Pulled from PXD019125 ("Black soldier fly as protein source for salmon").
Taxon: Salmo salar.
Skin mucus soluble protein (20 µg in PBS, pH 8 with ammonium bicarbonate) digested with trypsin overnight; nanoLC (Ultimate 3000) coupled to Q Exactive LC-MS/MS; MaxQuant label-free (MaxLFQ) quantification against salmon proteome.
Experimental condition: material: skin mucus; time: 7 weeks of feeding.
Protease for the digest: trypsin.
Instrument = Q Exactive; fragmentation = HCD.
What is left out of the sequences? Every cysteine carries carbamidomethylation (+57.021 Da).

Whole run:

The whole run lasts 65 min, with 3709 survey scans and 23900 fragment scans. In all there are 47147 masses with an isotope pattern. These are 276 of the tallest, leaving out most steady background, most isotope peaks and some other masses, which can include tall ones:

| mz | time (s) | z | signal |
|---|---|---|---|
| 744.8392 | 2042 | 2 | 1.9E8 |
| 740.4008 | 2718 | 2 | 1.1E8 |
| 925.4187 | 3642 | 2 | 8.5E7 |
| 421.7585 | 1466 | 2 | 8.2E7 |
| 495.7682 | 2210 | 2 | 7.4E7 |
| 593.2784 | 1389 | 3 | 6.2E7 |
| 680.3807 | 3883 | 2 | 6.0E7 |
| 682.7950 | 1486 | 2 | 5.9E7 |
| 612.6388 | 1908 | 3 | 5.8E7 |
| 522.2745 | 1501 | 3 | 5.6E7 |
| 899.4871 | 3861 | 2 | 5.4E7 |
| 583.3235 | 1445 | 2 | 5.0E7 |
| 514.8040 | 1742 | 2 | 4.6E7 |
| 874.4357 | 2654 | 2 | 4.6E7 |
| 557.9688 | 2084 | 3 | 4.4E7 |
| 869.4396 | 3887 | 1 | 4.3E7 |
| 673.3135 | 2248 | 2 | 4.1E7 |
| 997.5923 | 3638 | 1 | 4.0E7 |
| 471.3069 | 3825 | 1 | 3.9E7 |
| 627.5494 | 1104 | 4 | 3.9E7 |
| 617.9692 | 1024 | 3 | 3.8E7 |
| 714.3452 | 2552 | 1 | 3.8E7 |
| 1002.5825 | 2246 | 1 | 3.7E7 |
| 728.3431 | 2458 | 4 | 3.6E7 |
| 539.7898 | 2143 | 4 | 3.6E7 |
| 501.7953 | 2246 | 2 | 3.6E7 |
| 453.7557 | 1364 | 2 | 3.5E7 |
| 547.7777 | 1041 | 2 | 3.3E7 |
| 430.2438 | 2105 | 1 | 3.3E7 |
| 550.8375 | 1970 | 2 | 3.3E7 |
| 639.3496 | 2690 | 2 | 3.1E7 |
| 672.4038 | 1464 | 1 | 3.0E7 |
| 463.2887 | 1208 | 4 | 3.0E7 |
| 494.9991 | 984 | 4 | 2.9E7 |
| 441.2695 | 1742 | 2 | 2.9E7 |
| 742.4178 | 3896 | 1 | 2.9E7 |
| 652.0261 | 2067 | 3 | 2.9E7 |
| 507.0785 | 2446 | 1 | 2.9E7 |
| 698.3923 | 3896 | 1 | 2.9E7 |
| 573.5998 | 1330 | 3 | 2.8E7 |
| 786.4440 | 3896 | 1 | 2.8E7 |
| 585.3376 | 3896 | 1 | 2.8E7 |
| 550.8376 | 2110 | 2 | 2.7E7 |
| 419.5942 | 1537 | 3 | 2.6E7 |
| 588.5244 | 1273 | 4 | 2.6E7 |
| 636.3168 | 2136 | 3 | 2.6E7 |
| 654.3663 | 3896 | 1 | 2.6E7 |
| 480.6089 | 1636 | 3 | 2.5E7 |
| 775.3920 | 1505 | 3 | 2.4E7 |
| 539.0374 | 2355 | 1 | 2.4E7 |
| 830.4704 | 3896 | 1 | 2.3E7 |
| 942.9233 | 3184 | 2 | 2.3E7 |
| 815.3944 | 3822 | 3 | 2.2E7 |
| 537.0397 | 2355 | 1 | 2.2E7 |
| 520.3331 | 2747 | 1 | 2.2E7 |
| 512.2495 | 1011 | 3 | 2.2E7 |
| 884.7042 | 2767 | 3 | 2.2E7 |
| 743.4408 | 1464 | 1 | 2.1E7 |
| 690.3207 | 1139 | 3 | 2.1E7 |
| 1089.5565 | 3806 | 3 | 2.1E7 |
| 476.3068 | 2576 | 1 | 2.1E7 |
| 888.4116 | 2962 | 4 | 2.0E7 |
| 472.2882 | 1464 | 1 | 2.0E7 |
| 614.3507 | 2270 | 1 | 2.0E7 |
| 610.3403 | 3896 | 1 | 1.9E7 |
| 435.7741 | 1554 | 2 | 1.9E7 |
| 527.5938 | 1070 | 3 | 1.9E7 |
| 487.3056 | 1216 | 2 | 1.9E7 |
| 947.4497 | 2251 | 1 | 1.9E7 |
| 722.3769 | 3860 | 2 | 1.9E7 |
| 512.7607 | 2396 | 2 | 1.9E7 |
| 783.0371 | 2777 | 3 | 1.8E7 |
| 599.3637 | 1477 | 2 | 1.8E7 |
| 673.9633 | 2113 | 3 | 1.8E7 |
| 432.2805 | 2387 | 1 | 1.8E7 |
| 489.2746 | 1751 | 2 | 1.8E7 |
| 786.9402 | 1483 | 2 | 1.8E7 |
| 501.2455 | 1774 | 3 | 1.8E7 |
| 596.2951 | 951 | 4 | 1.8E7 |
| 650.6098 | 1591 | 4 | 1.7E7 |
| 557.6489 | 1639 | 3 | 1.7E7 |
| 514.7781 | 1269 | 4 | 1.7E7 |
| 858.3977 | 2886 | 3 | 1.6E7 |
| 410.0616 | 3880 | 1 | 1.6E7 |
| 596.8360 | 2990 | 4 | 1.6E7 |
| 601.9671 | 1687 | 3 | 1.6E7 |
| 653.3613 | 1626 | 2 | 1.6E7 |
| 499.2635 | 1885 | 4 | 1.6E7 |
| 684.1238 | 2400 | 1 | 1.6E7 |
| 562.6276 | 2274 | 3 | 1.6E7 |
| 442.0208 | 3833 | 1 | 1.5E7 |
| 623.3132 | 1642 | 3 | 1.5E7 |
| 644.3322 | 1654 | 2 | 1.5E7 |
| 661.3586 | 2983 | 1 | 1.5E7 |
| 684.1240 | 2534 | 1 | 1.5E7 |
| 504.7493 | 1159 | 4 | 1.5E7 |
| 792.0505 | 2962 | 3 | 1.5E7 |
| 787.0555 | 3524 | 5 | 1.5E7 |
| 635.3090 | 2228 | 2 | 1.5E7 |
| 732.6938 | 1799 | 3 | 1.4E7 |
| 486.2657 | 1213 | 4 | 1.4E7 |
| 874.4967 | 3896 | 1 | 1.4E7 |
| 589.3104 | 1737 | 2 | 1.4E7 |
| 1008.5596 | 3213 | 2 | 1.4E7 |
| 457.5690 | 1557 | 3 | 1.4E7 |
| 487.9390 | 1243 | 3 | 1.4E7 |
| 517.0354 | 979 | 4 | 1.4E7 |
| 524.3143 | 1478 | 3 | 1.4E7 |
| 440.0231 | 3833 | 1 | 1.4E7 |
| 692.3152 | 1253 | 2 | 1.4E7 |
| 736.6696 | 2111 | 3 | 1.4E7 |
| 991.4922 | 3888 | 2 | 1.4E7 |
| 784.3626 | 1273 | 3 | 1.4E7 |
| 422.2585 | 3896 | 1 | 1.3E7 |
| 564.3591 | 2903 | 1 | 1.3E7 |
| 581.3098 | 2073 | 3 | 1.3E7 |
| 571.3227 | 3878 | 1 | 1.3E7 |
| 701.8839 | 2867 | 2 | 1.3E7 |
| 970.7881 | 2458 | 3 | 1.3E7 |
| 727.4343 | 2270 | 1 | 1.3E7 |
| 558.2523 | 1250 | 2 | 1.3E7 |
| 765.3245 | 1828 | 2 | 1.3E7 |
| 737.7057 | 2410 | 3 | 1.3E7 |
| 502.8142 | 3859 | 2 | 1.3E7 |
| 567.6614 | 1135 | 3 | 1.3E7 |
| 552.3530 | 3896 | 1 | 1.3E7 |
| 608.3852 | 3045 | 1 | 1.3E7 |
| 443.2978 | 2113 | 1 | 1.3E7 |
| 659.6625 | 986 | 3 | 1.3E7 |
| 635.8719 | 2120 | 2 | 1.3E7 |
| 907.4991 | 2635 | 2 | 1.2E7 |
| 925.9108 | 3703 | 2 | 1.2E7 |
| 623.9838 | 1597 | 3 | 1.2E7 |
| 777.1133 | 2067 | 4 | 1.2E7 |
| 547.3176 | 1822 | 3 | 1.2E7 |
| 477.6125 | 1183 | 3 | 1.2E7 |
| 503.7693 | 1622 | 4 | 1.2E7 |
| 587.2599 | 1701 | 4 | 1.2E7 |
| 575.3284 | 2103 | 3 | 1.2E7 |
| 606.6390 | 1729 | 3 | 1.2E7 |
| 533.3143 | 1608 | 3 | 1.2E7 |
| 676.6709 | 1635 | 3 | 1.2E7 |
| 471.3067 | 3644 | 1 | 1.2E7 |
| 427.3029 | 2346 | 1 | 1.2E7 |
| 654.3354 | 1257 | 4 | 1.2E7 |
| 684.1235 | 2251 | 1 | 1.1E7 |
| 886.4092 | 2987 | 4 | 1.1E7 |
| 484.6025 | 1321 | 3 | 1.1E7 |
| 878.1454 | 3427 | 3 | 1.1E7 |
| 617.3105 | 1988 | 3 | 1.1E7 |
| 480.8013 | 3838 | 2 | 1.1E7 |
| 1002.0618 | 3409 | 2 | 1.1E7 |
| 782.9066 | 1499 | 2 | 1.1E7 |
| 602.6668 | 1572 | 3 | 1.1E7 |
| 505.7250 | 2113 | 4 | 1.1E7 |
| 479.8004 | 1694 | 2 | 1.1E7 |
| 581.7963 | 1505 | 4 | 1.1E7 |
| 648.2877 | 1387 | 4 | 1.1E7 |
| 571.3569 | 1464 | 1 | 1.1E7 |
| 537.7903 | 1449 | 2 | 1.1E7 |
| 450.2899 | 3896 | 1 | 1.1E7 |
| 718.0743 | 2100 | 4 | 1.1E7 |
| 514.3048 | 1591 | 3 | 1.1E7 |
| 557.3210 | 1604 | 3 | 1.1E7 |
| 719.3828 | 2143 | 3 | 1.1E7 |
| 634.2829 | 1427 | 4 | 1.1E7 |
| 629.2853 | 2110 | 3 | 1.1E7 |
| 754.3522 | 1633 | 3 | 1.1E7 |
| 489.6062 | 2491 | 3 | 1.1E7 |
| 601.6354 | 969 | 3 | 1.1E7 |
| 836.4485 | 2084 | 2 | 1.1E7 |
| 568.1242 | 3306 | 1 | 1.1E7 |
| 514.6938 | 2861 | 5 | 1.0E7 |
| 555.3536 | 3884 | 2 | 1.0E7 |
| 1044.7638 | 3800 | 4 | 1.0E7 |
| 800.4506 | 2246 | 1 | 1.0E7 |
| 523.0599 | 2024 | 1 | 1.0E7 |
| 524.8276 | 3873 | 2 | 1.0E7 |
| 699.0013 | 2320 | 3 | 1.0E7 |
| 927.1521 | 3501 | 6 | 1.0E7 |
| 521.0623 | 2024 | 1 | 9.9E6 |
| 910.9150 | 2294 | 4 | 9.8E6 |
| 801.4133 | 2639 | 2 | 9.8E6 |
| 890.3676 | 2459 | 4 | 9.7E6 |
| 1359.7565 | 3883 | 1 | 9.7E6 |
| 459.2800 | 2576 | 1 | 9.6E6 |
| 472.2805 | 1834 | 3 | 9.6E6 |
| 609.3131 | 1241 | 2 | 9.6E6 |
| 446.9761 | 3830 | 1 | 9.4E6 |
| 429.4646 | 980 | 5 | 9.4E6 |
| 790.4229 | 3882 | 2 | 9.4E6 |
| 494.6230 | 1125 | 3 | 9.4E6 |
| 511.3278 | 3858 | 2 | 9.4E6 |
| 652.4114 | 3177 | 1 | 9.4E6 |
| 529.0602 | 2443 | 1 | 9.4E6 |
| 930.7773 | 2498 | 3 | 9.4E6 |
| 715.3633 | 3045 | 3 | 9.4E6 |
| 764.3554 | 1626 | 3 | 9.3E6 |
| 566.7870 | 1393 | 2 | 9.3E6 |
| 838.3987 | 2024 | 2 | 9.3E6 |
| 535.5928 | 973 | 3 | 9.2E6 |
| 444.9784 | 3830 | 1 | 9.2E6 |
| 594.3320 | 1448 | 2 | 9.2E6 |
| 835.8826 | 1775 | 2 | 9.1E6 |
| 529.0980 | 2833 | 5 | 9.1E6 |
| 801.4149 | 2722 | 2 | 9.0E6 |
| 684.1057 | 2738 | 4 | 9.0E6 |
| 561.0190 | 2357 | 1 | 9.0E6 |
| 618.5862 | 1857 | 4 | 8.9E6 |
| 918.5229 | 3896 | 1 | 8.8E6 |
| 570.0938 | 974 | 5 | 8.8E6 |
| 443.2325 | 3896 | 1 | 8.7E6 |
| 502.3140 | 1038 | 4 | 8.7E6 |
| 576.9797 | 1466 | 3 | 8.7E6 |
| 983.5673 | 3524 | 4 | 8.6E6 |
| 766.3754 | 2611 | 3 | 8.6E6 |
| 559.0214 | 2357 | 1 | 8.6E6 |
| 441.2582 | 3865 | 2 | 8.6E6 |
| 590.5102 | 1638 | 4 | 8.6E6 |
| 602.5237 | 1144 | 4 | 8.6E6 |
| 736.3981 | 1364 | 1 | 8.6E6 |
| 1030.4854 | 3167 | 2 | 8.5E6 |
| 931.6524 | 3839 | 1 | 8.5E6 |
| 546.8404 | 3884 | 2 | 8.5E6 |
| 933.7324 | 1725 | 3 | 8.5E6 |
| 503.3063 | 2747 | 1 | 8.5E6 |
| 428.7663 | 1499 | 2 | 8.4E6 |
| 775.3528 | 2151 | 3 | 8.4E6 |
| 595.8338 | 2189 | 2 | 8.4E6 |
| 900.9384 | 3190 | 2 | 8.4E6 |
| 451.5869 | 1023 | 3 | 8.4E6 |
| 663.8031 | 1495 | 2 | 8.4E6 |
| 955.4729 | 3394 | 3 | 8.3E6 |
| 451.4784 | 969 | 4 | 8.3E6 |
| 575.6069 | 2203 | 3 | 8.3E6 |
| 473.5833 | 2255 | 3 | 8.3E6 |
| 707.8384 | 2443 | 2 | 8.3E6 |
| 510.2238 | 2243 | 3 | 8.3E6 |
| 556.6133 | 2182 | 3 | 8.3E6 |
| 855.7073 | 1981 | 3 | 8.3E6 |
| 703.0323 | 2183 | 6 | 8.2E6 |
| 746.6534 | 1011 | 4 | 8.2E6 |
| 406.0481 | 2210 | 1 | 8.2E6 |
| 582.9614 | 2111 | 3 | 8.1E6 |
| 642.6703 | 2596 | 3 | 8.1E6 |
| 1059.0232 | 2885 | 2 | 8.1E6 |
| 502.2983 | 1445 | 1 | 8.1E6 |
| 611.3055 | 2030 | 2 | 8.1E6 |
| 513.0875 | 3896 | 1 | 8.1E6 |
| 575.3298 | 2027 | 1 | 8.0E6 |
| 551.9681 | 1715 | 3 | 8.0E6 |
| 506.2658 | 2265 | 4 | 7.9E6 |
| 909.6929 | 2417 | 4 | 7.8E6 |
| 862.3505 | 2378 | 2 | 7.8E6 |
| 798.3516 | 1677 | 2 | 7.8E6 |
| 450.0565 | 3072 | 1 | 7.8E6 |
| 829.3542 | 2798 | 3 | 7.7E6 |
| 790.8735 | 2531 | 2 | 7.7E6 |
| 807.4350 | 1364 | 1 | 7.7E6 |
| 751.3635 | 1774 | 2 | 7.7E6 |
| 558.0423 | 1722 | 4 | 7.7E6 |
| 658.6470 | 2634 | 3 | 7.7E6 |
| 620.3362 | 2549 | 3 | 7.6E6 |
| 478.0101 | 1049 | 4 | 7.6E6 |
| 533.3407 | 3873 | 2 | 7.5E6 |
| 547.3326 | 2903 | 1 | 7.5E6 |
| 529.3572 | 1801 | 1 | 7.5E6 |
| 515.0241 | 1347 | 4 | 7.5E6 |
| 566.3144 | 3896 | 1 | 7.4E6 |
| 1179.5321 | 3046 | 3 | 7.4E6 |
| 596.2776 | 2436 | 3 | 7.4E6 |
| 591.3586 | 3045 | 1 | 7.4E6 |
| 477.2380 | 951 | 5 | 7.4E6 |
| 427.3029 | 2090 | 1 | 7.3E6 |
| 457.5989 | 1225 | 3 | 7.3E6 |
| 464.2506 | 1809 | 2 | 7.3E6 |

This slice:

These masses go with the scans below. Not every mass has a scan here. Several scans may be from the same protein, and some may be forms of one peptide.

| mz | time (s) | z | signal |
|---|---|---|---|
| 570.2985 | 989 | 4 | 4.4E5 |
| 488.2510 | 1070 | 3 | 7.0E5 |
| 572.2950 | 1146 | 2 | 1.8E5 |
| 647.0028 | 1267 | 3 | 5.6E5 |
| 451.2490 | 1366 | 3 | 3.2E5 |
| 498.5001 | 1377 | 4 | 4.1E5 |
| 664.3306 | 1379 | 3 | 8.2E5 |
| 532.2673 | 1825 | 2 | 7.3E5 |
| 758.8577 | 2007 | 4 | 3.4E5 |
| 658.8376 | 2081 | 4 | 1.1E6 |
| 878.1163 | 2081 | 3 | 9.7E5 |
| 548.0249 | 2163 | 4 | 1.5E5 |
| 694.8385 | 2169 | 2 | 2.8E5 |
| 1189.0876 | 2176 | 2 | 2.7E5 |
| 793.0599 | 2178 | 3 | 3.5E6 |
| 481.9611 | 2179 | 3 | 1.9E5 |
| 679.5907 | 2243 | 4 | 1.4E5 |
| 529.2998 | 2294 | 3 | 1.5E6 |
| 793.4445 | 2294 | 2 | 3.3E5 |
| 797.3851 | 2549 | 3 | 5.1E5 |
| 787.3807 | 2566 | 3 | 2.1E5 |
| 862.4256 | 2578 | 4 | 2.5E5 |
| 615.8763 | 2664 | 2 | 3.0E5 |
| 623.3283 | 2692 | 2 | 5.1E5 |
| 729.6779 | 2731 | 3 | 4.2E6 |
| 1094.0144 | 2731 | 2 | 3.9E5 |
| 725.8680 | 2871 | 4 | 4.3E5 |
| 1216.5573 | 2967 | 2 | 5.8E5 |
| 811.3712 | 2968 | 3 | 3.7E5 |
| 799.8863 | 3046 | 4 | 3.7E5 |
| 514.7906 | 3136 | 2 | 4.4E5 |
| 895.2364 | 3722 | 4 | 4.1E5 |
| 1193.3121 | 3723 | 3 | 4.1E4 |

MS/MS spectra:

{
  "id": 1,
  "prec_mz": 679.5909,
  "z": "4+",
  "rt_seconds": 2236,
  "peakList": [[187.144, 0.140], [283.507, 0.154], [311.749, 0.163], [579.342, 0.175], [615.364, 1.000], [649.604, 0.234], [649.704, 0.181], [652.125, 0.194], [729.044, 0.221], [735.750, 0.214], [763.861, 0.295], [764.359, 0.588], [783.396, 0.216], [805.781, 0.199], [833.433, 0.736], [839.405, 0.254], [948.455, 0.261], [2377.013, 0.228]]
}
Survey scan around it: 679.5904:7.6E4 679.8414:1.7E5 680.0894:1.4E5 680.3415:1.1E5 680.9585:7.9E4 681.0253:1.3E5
Sequences that fit:
- SLDSEHAEVTRVSDLKDMSPMVLR [weak]
Matched peaks: 615.364 y5; 763.861 b14(2+); 833.433 y7; 948.455 y8

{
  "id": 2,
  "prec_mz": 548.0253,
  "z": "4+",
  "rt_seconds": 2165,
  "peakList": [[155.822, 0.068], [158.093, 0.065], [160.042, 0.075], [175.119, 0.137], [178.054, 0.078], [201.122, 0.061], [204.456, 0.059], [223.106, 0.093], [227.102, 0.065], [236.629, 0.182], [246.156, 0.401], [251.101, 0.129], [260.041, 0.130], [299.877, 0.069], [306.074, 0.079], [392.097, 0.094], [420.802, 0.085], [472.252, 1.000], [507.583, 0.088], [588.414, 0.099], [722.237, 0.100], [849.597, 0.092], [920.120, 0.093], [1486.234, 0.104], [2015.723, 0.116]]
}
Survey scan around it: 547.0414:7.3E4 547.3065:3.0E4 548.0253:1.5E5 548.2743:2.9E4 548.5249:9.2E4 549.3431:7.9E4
Sequences that fit:
- YSFDKTLVKEVEYDPEAR [weak]
Matched peaks: 158.093 y1-NH3; 175.119 y1; 223.106 a2; 227.102 internal PE; 236.629 y4(2+); 246.156 y2; 251.101 b2; 472.252 y4

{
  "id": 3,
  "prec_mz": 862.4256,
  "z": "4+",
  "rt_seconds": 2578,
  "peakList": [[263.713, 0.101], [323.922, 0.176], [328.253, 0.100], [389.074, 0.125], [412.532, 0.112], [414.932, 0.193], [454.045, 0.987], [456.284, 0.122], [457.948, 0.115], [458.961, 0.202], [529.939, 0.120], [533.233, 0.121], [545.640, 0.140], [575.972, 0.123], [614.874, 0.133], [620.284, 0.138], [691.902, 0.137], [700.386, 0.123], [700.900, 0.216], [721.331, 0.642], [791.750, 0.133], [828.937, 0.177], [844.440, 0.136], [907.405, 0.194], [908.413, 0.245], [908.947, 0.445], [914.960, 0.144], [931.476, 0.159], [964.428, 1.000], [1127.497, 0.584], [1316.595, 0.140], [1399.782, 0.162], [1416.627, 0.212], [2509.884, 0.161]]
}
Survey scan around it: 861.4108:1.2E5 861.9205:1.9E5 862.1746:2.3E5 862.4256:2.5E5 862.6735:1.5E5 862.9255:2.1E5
Sequences that fit:
- VEKVTVSNRLVSSPCCIVTSTYGWTANMER selected as M+2 [strong]
Matched peaks: 456.284 b4; 620.284 y5; 700.386 b13(2+); 721.331 y6; 828.937 b15(2+); 907.405 y7; 908.413 y7 M+1; 908.947 b16(2+); 964.428 y8; 1127.497 y9; 1399.782 b13; 1416.627 y12

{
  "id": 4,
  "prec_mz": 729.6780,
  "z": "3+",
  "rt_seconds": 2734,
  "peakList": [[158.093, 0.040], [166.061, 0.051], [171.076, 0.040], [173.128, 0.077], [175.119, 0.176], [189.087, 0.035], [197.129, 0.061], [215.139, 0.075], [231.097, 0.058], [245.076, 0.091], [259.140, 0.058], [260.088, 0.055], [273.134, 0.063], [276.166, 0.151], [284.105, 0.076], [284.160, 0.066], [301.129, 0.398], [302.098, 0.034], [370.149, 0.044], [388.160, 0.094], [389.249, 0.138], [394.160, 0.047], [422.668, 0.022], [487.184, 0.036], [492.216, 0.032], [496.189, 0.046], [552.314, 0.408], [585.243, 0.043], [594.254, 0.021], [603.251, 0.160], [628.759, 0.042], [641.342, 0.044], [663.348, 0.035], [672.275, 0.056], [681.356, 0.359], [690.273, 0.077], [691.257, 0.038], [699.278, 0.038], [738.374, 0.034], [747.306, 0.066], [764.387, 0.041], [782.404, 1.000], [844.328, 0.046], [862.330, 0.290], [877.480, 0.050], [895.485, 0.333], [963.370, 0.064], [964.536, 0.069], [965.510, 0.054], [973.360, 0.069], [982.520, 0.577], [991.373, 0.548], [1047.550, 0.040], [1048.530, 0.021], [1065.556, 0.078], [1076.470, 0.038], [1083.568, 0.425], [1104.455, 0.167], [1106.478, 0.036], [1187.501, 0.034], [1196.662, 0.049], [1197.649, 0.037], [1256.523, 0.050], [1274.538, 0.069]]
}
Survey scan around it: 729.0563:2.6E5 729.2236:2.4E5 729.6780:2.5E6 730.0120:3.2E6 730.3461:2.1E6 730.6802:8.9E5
Sequences that fit:
- YHSSQSGDELTSLTEYLTR [very strong]
Matched peaks: 158.093 y1-NH3; 171.076 internal TS-H2O; 175.119 y1; 189.087 internal TS; 197.129 internal LT-H2O; 215.139 internal LT; 231.097 internal TE; 245.076 internal DE; 259.140 y2-NH3; 260.088 internal SGD; 273.134 a2; 276.166 y2; 301.129 b2; 302.098 internal GDE; 370.149 b3-H2O; 388.160 b3; 389.249 y3; 394.160 internal TEY; 422.668 b8-H2O(2+); 487.184 b9-H2O(2+); 496.189 b9(2+); 552.314 y4; 585.243 b5-H2O; 594.254 b11-H2O(2+); 603.251 b5; 663.348 y11(2+); 672.275 b6-H2O; 681.356 y5; 747.306 b7; 764.387 y6-H2O; 782.404 y6; 844.328 b8-H2O; 862.330 b8; 877.480 y7-H2O; 895.485 y7; 973.360 b9-H2O; 982.520 y8; 991.373 b9; 1065.556 y9-H2O; 1083.568 y9; 1104.455 b10; 1187.501 b11-H2O; 1196.662 y10; 1274.538 b12-H2O

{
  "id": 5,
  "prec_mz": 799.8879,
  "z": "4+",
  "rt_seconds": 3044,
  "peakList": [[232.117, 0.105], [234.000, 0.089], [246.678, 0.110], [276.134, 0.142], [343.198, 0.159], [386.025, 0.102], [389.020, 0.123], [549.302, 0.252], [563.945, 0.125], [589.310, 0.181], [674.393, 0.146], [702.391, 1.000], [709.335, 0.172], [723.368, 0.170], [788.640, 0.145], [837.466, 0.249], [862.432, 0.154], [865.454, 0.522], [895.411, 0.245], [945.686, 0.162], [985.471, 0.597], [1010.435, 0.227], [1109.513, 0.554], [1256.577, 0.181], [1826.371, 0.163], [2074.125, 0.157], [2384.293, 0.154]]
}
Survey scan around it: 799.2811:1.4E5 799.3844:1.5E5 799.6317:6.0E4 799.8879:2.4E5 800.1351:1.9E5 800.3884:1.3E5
Sequences that fit:
- RGFEVLYMTEPIDEYCVQQLKEFDGK selected as M+2 [weak]
Matched peaks: 589.310 b5; 702.391 b6; 709.335 y23(4+); 723.368 y6; 837.466 a7; 865.454 b7

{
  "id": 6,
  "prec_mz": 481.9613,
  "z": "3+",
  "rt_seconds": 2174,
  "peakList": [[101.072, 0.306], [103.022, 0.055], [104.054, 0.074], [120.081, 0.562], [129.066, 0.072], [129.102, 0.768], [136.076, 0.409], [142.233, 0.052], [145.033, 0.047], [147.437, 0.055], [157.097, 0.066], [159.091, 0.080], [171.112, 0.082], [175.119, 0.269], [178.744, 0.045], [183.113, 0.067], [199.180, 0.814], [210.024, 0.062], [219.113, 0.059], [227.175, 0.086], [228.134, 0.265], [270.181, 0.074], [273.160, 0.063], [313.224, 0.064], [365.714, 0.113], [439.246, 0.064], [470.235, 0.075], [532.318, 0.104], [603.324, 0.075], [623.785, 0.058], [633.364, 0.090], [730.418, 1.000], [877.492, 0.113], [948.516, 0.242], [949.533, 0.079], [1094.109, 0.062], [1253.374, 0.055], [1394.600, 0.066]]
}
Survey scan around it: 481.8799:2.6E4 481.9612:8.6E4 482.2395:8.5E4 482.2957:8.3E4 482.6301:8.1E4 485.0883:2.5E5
Sequences that fit:
- IIIGVAFPTATKGR [very strong]
Matched peaks: 120.081 F immonium; 129.102 internal GV-CO; 157.097 internal GV; 171.112 internal IG; 175.119 y1; 199.180 a2; 219.113 internal AF; 227.175 b2; 228.134 internal GVA; 270.181 internal IGV; 365.714 y7(2+); 439.246 y8(2+); 532.318 y5; 633.364 y6; 730.418 y7; 877.492 y8; 948.516 y9

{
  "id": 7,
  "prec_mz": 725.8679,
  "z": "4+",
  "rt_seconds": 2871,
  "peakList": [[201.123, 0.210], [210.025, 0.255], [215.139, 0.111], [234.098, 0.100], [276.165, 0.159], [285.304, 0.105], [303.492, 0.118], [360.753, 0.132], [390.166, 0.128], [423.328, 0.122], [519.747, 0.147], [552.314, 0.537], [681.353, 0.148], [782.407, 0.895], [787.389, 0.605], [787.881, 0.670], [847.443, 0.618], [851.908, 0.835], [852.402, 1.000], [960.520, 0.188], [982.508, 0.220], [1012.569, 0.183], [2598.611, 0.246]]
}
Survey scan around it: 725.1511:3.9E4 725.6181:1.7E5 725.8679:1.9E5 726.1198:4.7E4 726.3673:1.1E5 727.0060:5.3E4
Sequences that fit:
- LSELLRYHSSQSGDELTSLTEYLTR selected as M+2 [strong]
Matched peaks: 201.123 b2; 215.139 internal LT; 276.165 y2; 552.314 y4; 681.353 y5; 782.407 y6; 787.389 b14(2+); 851.908 b15(2+); 852.402 b15(2+) M+1; 982.508 y8; 1012.569 b8

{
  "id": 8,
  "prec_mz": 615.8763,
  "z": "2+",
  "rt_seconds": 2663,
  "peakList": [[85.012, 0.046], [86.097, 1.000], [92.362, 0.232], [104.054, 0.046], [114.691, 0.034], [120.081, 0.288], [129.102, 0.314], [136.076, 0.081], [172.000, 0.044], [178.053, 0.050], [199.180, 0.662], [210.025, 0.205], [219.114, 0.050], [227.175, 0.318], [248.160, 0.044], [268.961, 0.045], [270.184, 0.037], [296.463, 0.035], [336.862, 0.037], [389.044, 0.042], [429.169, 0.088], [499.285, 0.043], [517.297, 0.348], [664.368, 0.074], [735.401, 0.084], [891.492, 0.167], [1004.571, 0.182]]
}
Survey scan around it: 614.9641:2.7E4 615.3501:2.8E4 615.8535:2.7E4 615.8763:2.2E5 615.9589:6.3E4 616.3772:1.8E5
Against scan 6, this peptide measures about 213.12 Da lighter. Shared peaks include scan 6's b2. Shifted by that mass: that scan's y7 to 517.297 (y5 here), y8 to 664.368 (y6 here), y9 to 735.401 (y7 here).
Sequences that fit:
- IIIGVAFPTATK [very strong]
Matched peaks: 86.097 L/I immonium; 120.081 F immonium; 129.102 y1-H2O; 199.180 a2; 219.114 internal AF; 227.175 b2; 248.160 y2; 499.285 y5-H2O; 517.297 y5; 664.368 y6; 735.401 y7; 891.492 y9; 1004.571 y10

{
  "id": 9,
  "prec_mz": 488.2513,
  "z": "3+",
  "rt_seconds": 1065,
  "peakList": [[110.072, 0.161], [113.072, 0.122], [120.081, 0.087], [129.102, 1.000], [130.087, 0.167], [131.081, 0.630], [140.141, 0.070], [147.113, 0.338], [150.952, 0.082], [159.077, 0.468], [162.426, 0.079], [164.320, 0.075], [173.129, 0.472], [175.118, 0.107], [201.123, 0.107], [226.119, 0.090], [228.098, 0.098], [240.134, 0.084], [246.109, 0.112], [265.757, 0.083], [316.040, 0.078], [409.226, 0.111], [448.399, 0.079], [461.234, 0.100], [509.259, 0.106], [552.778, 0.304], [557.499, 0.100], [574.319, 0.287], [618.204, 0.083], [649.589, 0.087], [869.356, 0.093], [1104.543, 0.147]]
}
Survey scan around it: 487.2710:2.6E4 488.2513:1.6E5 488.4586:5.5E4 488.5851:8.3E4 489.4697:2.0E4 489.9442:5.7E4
Sequences that fit:
- TGSLSAEDKLENAK [very strong]
Matched peaks: 129.102 y1-H2O; 130.087 y1-NH3; 131.081 a2; 147.113 y1; 159.077 b2; 201.123 y2-NH3; 228.098 b3-H2O; 246.109 b3; 409.226 y7(2+); 461.234 y4; 509.259 y9(2+); 552.778 y10(2+); 574.319 y5; 1104.543 y10

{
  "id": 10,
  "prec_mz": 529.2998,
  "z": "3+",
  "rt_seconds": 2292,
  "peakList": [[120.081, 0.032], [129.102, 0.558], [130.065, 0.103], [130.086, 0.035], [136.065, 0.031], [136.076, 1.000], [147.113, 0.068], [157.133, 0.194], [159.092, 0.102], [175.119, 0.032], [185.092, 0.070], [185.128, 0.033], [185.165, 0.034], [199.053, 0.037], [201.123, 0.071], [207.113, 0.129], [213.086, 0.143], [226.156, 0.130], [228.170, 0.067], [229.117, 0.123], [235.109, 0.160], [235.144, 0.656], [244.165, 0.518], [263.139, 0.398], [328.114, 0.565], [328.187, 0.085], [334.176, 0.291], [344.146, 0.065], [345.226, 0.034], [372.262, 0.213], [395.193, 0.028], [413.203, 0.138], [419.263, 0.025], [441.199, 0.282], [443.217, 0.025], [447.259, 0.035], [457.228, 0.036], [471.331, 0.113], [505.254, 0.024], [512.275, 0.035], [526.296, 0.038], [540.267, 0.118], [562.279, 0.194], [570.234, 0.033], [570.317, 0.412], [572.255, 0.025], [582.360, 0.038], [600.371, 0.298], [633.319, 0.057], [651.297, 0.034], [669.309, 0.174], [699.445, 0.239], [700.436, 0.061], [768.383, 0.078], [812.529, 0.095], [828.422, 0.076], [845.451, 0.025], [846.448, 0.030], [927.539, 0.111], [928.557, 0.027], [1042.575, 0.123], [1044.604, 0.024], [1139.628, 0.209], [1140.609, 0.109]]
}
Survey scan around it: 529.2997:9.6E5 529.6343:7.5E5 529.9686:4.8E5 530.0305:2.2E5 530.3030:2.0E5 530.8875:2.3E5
Sequences that fit:
- VYALPDDLVEVKPK [very strong]
Matched peaks: 129.102 y1-H2O; 130.086 y1-NH3; 136.076 Y immonium; 147.113 y1; 157.133 internal AL-CO; 185.092 internal PD-CO; 185.128 internal AL; 201.123 internal DL-CO; 207.113 internal YA-CO; 213.086 internal PD; 226.156 y2-H2O; 228.170 internal VK; 229.117 internal DL; 235.109 internal YA; 235.144 a2; 244.165 y2; 263.139 b2; 328.114 internal PDD; 328.187 internal DLV; 334.176 b3; 344.146 internal DDL; 372.262 y3; 419.263 a4; 441.199 internal LPDD; 447.259 b4; 457.228 internal DLVE; 471.331 y4; 526.296 b5-H2O; 540.267 internal PDDLV; 570.317 y10(2+); 582.360 y5-H2O; 600.371 y5; 669.309 internal PDDLVE; 699.445 y6; 812.529 y7; 1042.575 y9; 1139.628 y10
Apparently also in the isolation window: RVEVSQEKLLDWAGCVAR, 4+, precursor 529.78. Ions: 175.119 y1; 345.226 y3; 505.254 y4; 562.279 y5; 828.422 b7

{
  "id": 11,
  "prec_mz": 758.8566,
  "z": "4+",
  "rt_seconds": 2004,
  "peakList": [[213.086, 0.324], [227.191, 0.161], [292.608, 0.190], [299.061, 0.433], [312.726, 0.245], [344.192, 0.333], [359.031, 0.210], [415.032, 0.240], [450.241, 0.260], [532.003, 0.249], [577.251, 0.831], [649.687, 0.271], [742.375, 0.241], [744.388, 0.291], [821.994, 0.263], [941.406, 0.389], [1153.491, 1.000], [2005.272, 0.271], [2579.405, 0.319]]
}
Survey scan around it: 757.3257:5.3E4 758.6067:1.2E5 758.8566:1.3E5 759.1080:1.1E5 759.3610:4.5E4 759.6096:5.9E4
Sequences that fit:
- TGGKPVKTAFVDNDGIYDPDCETTGAFR selected as M+1 [weak]
Matched peaks: 213.086 internal DP; 344.192 b4; 450.241 y4; 577.251 y10(2+); 744.388 b15(2+); 941.406 y8; 1153.491 y10

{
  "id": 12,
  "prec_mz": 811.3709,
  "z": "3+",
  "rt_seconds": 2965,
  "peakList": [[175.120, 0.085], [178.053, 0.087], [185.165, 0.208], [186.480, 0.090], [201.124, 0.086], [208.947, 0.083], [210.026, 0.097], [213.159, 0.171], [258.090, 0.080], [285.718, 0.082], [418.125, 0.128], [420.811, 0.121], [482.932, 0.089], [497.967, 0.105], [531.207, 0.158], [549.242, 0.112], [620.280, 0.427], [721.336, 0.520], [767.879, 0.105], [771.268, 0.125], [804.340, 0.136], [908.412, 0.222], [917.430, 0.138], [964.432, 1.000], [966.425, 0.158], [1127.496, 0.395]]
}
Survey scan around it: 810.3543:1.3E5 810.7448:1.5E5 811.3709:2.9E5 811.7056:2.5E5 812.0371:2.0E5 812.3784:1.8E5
Sequences that fit:
- LVSSPCCIVTSTYGWTANMER [strong]
Matched peaks: 175.120 y1; 185.165 a2; 201.124 internal VT; 213.159 b2; 258.090 internal PC; 418.125 internal PCC; 531.207 internal PCCI; 549.242 y4; 620.280 y5; 721.336 y6; 804.340 b7; 917.430 b8; 964.432 y8; 966.425 y16-NH3(2+); 1127.496 y9

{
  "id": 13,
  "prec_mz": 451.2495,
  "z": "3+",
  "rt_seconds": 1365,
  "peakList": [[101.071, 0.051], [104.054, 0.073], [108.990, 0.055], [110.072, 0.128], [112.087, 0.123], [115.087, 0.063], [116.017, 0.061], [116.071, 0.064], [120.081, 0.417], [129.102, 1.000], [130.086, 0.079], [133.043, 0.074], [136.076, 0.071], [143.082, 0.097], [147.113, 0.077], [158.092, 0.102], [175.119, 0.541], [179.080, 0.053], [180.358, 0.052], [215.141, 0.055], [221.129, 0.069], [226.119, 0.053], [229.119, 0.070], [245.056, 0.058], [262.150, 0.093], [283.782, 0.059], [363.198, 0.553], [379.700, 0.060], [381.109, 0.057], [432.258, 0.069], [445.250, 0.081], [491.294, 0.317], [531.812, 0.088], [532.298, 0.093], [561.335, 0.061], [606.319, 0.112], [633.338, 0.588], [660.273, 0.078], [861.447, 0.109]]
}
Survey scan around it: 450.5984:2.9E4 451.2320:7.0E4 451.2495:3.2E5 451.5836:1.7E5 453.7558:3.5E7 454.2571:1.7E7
Sequences that fit:
- TFRLDLDKTSR [very strong]
Matched peaks: 112.087 R-NH3 immonium; 120.081 F immonium; 158.092 y1-NH3; 175.119 y1; 221.129 a2; 229.119 internal LD; 262.150 y2; 363.198 y3; 445.250 precursor-H2O(3+); 491.294 y4; 606.319 y5; 633.338 b5; 861.447 b7

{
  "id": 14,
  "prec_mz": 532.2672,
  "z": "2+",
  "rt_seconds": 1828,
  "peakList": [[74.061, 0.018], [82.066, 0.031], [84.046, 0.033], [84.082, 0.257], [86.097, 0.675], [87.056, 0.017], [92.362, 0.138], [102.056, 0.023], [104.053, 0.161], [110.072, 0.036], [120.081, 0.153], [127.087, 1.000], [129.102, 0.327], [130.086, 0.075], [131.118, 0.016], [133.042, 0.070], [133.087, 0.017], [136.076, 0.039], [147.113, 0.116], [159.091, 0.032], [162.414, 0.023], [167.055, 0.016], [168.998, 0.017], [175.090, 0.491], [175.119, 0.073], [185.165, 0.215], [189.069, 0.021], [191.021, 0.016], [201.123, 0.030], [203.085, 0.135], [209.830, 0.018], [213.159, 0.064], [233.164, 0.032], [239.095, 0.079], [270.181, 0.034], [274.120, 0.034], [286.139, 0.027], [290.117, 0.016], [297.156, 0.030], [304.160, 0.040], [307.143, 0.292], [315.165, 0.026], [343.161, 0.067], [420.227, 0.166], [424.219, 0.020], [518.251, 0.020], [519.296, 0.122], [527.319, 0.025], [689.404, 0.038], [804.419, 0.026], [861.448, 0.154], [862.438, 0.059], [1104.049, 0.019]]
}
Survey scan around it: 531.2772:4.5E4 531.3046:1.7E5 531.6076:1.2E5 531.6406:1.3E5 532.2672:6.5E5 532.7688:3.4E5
Sequences that fit:
- AMGDGIVLCK [very strong]
Matched peaks: 84.082 K-NH3 immonium; 86.097 L/I immonium; 104.053 M immonium; 129.102 y1-H2O; 130.086 y1-NH3; 133.042 C(cam) immonium; 147.113 y1; 175.090 a2; 185.165 internal IV-CO; 189.069 internal MG; 203.085 b2; 213.159 internal IV; 270.181 internal GIV; 274.120 internal LC; 286.139 internal DGI; 290.117 y2-NH3; 307.143 y2; 343.161 internal GDGI; 420.227 y3; 519.296 y4; 689.404 y6; 861.448 y8

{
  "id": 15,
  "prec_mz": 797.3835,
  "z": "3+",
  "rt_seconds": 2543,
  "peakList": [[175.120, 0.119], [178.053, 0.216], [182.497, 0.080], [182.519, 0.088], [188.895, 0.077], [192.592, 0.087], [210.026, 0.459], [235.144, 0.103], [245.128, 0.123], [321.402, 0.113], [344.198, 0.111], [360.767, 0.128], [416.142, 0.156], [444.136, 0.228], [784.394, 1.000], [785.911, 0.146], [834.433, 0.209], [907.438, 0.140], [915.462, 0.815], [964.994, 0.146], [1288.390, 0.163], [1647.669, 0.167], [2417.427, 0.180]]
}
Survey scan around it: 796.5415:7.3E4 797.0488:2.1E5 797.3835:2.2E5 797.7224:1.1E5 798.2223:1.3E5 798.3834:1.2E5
Sequences that fit:
- SSDGNVYVPFVISNEYSARER selected as M+1 [weak]
Matched peaks: 175.120 y1; 245.128 internal PF; 344.198 internal VPF; 444.136 b5-NH3; 784.394 y13(2+); 915.462 y15(2+); 964.994 y16(2+)

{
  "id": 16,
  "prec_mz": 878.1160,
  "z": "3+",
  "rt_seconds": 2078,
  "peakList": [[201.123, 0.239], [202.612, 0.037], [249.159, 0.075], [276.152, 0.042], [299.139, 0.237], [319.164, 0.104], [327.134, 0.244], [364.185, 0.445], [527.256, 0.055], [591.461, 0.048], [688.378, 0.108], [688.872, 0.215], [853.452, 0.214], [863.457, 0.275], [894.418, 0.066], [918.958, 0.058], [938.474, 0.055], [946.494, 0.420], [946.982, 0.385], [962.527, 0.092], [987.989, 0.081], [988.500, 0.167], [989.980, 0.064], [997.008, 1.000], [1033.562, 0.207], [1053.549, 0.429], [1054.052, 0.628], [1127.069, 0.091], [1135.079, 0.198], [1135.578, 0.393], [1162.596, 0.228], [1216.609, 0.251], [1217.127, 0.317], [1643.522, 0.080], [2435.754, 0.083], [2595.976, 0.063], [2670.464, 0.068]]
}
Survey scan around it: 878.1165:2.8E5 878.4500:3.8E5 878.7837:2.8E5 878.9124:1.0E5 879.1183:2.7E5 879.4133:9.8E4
Sequences that fit:
- SIYYITGESKDQVANSAFVERVR [strong]
Matched peaks: 201.123 b2; 299.139 internal YY-CO; 327.134 internal YY; 364.185 b3; 527.256 b4; 688.378 y12(2+); 853.452 y15(2+); 946.494 y17(2+); 987.989 b18(2+); 988.500 y18-NH3(2+); 997.008 y18(2+); 1053.549 y19(2+); 1054.052 y19(2+) M+1; 1135.079 y20(2+); 1135.578 y20(2+) M+1; 1216.609 y21(2+)

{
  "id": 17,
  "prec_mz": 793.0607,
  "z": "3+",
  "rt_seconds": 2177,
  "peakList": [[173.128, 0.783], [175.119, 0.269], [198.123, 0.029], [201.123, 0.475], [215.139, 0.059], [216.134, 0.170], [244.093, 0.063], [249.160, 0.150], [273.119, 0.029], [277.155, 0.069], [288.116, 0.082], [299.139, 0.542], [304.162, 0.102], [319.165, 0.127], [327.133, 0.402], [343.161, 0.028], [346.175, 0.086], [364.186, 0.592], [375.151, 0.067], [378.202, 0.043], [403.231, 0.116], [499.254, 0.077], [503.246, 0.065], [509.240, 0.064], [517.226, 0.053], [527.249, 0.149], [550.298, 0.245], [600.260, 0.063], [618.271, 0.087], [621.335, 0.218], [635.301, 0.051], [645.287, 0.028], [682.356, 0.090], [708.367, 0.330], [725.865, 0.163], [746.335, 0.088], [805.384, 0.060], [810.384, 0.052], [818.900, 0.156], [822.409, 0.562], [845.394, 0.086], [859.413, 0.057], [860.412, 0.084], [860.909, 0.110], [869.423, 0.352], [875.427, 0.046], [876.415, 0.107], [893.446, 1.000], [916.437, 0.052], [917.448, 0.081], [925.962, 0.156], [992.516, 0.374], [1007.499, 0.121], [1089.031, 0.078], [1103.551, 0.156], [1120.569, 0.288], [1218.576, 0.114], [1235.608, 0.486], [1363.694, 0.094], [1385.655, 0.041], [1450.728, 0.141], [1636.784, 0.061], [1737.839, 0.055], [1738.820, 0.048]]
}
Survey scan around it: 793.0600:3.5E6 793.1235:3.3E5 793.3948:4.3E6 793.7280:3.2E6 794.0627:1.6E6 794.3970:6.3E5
Against scan 16, the neutral mass is about 255.17 Da lighter. Recurring here: that scan's b2, b3 and b4. Moved by the same mass, divided by the ion's charge: scan 16's y15(2+) to 725.865 (y13(2+) here), y17(2+) to 818.900 (y15(2+) here), y18(2+) to 869.423 (y16(2+) here), y19(2+) to 925.962 (y17(2+) here), y20(2+) to 1007.499 (y18(2+) here).
Sequences that fit:
- SIYYITGESKDQVANSAFVER [very strong]
Matched peaks: 173.128 a2; 175.119 y1; 198.123 internal SK-H2O; 201.123 b2; 215.139 internal IT; 216.134 internal SK; 244.093 internal DQ; 249.160 internal IY-CO; 273.119 internal ANS; 277.155 internal IY; 288.116 internal TGE; 299.139 internal YY-CO; 304.162 y2; 327.133 internal YY; 343.161 internal DQV; 346.175 b3-H2O; 364.186 b3; 375.151 internal TGES; 378.202 internal YIT; 403.231 y3; 499.254 a4; 509.240 b4-H2O; 527.249 b4; 550.298 y4; 621.335 y5; 682.356 y12(2+); 708.367 y6; 725.865 y13(2+); 805.384 y7-NH3; 810.384 y15-NH3(2+); 818.900 y15(2+); 822.409 y7; 860.412 y16-H2O(2+); 860.909 y16-NH3(2+); 869.423 y16(2+); 876.415 y8-NH3; 893.446 y8; 917.448 y17-NH3(2+); 925.962 y17(2+); 992.516 y9; 1007.499 y18(2+); 1089.031 y19(2+); 1103.551 y10-NH3; 1120.569 y10; 1218.576 y11-NH3; 1235.608 y11; 1363.694 y12; 1385.655 b12; 1450.728 y13; 1636.784 y15; 1737.839 y16; 1738.820 b16-H2O

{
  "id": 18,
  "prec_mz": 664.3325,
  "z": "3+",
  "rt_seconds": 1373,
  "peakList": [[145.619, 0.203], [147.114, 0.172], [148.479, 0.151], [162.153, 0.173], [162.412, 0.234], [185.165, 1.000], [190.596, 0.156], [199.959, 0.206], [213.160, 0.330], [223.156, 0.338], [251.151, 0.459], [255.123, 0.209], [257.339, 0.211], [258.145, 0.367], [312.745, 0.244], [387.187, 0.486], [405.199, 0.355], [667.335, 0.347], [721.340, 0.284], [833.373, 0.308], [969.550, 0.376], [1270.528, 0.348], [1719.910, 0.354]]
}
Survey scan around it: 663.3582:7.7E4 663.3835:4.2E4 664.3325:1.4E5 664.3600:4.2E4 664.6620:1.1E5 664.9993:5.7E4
Sequences that fit:
- VILHMKEDQTEYVEEK [strong]
Matched peaks: 147.114 y1; 185.165 a2; 213.160 b2; 223.156 internal LH-CO; 251.151 internal LH; 258.145 y2-H2O; 387.187 y3-H2O; 405.199 y3; 667.335 y5; 833.373 y13(2+)

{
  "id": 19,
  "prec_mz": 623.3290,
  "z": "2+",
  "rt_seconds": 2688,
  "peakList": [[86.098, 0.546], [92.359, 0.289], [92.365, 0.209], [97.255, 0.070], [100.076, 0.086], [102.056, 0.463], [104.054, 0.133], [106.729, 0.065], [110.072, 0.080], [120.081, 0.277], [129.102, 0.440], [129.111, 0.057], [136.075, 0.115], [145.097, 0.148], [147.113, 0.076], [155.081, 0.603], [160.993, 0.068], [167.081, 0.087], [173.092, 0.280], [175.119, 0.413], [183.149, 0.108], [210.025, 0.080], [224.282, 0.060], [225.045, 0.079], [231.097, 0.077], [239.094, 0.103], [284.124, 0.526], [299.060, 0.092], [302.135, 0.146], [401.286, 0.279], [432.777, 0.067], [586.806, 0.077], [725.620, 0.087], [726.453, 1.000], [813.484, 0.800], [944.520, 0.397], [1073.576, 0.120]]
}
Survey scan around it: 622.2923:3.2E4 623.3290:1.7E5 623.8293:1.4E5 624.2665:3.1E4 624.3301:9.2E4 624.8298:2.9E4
Sequences that fit:
- ATEMSPIDILR [very strong]
Matched peaks: 86.098 L/I immonium; 102.056 E immonium; 104.054 M immonium; 145.097 a2; 155.081 b2-H2O; 173.092 b2; 175.119 y1; 231.097 internal TE; 284.124 b3-H2O; 302.135 b3; 401.286 y3; 726.453 y6; 813.484 y7; 944.520 y8; 1073.576 y9

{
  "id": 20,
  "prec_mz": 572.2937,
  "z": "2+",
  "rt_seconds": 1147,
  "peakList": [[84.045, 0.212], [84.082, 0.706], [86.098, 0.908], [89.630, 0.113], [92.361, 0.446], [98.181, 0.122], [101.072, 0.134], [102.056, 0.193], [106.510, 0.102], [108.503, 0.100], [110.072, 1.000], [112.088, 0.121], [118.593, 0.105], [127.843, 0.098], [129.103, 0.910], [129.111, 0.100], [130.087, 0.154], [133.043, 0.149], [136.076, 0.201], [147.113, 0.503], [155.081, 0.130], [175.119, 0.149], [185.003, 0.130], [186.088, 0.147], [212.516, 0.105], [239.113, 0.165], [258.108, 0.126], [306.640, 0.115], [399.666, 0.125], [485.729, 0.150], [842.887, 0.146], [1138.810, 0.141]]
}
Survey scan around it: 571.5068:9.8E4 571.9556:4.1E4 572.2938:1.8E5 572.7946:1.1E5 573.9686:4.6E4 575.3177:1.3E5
Sequences that fit: none found

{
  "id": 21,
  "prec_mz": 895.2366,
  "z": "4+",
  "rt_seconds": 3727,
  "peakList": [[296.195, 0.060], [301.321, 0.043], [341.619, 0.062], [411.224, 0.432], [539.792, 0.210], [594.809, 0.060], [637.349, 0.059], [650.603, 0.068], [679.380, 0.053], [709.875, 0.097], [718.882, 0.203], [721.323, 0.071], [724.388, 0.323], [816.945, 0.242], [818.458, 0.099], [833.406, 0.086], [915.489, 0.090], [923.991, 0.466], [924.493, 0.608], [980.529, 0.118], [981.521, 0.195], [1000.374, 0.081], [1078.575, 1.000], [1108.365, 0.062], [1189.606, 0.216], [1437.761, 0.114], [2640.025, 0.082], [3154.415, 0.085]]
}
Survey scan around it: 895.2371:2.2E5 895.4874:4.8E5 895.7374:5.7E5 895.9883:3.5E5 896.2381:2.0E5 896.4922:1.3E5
Sequences that fit:
- ISSFKDKEISTSLPVVDLIDAIQPGSISYDLVK [strong]
Matched peaks: 296.195 internal PVV; 411.224 internal PVVD; 539.792 y10(2+); 594.809 y11-H2O(2+); 637.349 y5; 709.875 b13-H2O(2+); 718.882 b13(2+); 724.388 y6; 816.945 b15(2+); 915.489 b17-NH3(2+); 923.991 b17(2+); 924.493 y8; 980.529 b18(2+); 981.521 y9; 1078.575 y10; 1189.606 y11-NH3

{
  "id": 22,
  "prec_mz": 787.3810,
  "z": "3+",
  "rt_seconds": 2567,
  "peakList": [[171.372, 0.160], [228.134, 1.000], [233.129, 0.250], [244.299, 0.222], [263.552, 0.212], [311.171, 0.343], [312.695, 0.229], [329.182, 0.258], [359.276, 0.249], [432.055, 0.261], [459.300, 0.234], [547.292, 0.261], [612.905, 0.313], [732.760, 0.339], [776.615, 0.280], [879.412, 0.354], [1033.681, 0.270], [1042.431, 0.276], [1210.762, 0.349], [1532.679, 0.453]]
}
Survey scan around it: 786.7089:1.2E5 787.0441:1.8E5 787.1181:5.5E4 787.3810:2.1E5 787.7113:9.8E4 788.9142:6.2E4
Sequences that fit:
- INTINLGTPYDYNSVMHYSR selected as M+2 [weak]
Matched peaks: 228.134 b2; 311.171 b3-H2O; 329.182 b3; 879.412 y7

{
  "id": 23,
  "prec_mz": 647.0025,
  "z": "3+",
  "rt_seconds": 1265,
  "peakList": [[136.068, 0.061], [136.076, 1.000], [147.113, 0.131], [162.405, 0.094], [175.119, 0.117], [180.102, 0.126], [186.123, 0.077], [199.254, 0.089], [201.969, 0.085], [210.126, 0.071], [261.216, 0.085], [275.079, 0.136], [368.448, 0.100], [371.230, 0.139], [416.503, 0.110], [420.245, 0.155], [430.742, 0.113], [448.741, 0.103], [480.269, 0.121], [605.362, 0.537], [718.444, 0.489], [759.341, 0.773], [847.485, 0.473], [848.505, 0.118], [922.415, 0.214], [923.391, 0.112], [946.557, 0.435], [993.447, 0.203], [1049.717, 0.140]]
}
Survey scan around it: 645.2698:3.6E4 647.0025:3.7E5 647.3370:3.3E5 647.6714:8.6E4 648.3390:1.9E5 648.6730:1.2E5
Sequences that fit:
- KLENCNYAVELGKTTAK [very strong]
Matched peaks: 136.076 Y immonium; 147.113 y1; 186.123 internal GK; 275.079 internal NC; 371.230 b3; 420.245 y4; 605.362 y6; 718.444 y7; 759.341 b6; 847.485 y8; 922.415 b7; 946.557 y9; 993.447 b8

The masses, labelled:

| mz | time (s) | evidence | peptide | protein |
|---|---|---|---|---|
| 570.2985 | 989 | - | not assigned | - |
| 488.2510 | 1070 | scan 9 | TGSLSAEDKLENAK | Plastin-3 (A0A1S3RKM1) |
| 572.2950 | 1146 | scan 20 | not assigned | - |
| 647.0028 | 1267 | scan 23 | KLENCNYAVELGKTTAK | Plastin-3 (A0A1S3RKM1) |
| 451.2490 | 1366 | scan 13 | TFRLDLDKTSR | protein-arginine deiminase (A0A1S3P3M8) |
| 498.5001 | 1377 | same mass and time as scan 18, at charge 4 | VILHMKEDQTEYVEEK | hsp90 beta |
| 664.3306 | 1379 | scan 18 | VILHMKEDQTEYVEEK | hsp90 beta |
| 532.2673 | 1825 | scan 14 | AMGDGIVLCK | Plastin-3 (A0A1S3RKM1) |
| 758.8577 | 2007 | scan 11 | TGGKPVKTAFVDNDGIYDPDCETTGAFR selected as M+1 (uncertain) | Tumor-associated calcium signal transducer 2 isoform X1 (A0A1S3N2R2), if the peptide is right |
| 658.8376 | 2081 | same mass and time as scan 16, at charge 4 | SIYYITGESKDQVANSAFVERVR | hsp90 beta |
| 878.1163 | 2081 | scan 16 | SIYYITGESKDQVANSAFVERVR | hsp90 beta |
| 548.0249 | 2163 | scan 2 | YSFDKTLVKEVEYDPEAR (uncertain) | Tumor-associated calcium signal transducer 2 isoform X1 (A0A1S3N2R2), if the peptide is right |
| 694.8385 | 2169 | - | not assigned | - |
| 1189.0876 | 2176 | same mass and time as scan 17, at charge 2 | SIYYITGESKDQVANSAFVER | hsp90 beta |
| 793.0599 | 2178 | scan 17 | SIYYITGESKDQVANSAFVER | hsp90 beta |
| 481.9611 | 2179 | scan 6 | IIIGVAFPTATKGR | protein-arginine deiminase (A0A1S3P3M8) |
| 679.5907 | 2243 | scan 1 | SLDSEHAEVTRVSDLKDMSPMVLR (uncertain) | protein-arginine deiminase (A0A1S3P3M8), if the peptide is right |
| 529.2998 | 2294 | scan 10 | VYALPDDLVEVKPK | Plastin-3 (A0A1S3RKM1) |
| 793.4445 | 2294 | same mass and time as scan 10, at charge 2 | VYALPDDLVEVKPK | Plastin-3 (A0A1S3RKM1) |
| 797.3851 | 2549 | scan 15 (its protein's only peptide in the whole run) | SSDGNVYVPFVISNEYSARER selected as M+1 (uncertain) | HCE1, if the peptide is right (rests on one peptide) |
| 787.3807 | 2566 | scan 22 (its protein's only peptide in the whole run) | INTINLGTPYDYNSVMHYSR selected as M+2 (uncertain) | HCE1, if the peptide is right (rests on one peptide) |
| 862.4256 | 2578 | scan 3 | VEKVTVSNRLVSSPCCIVTSTYGWTANMER selected as M+2 | hsp90 beta |
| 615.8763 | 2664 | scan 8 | IIIGVAFPTATK | protein-arginine deiminase (A0A1S3P3M8) |
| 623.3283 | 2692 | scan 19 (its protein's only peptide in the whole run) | ATEMSPIDILR | HCE1 (rests on one peptide) |
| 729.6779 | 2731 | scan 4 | YHSSQSGDELTSLTEYLTR | hsp90 beta |
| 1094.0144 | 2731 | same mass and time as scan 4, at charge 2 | YHSSQSGDELTSLTEYLTR | hsp90 beta |
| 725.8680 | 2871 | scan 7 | LSELLRYHSSQSGDELTSLTEYLTR selected as M+2 | hsp90 beta |
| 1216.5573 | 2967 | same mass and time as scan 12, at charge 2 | LVSSPCCIVTSTYGWTANMER | hsp90 beta |
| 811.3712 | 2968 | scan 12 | LVSSPCCIVTSTYGWTANMER | hsp90 beta |
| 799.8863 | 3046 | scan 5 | RGFEVLYMTEPIDEYCVQQLKEFDGK selected as M+2 (uncertain) | hsp90 beta, if the peptide is right |
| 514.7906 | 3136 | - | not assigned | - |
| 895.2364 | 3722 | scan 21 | ISSFKDKEISTSLPVVDLIDAIQPGSISYDLVK | Plastin-3 (A0A1S3RKM1) |
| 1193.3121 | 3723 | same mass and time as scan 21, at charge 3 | ISSFKDKEISTSLPVVDLIDAIQPGSISYDLVK | Plastin-3 (A0A1S3RKM1) |

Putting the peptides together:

- Scans 3, 4, 7, 12, 16, 17 and 18: 7 peptides of Heat shock protein 90-beta 1 (hsp90 beta, Q9W6K6). These scans cover residues 180-195, 448-472, 479-501 and 572-601 of its 722 residues. Scan 5 may belong here too.
- Scans 6, 8 and 13: 3 peptides of protein-arginine deiminase (LOC106583007, A0A1S3P3M8). These scans cover residues 34-44 and 465-478 of its 698 residues. Scan 1 may belong here too.
- Scans 9, 10, 14, 21 and 23: 5 peptides of Plastin-3 (LOC106603334, A0A1S3RKM1). These scans cover residues 151-160, 452-468, 534-580 and 593-606 of its 623 residues.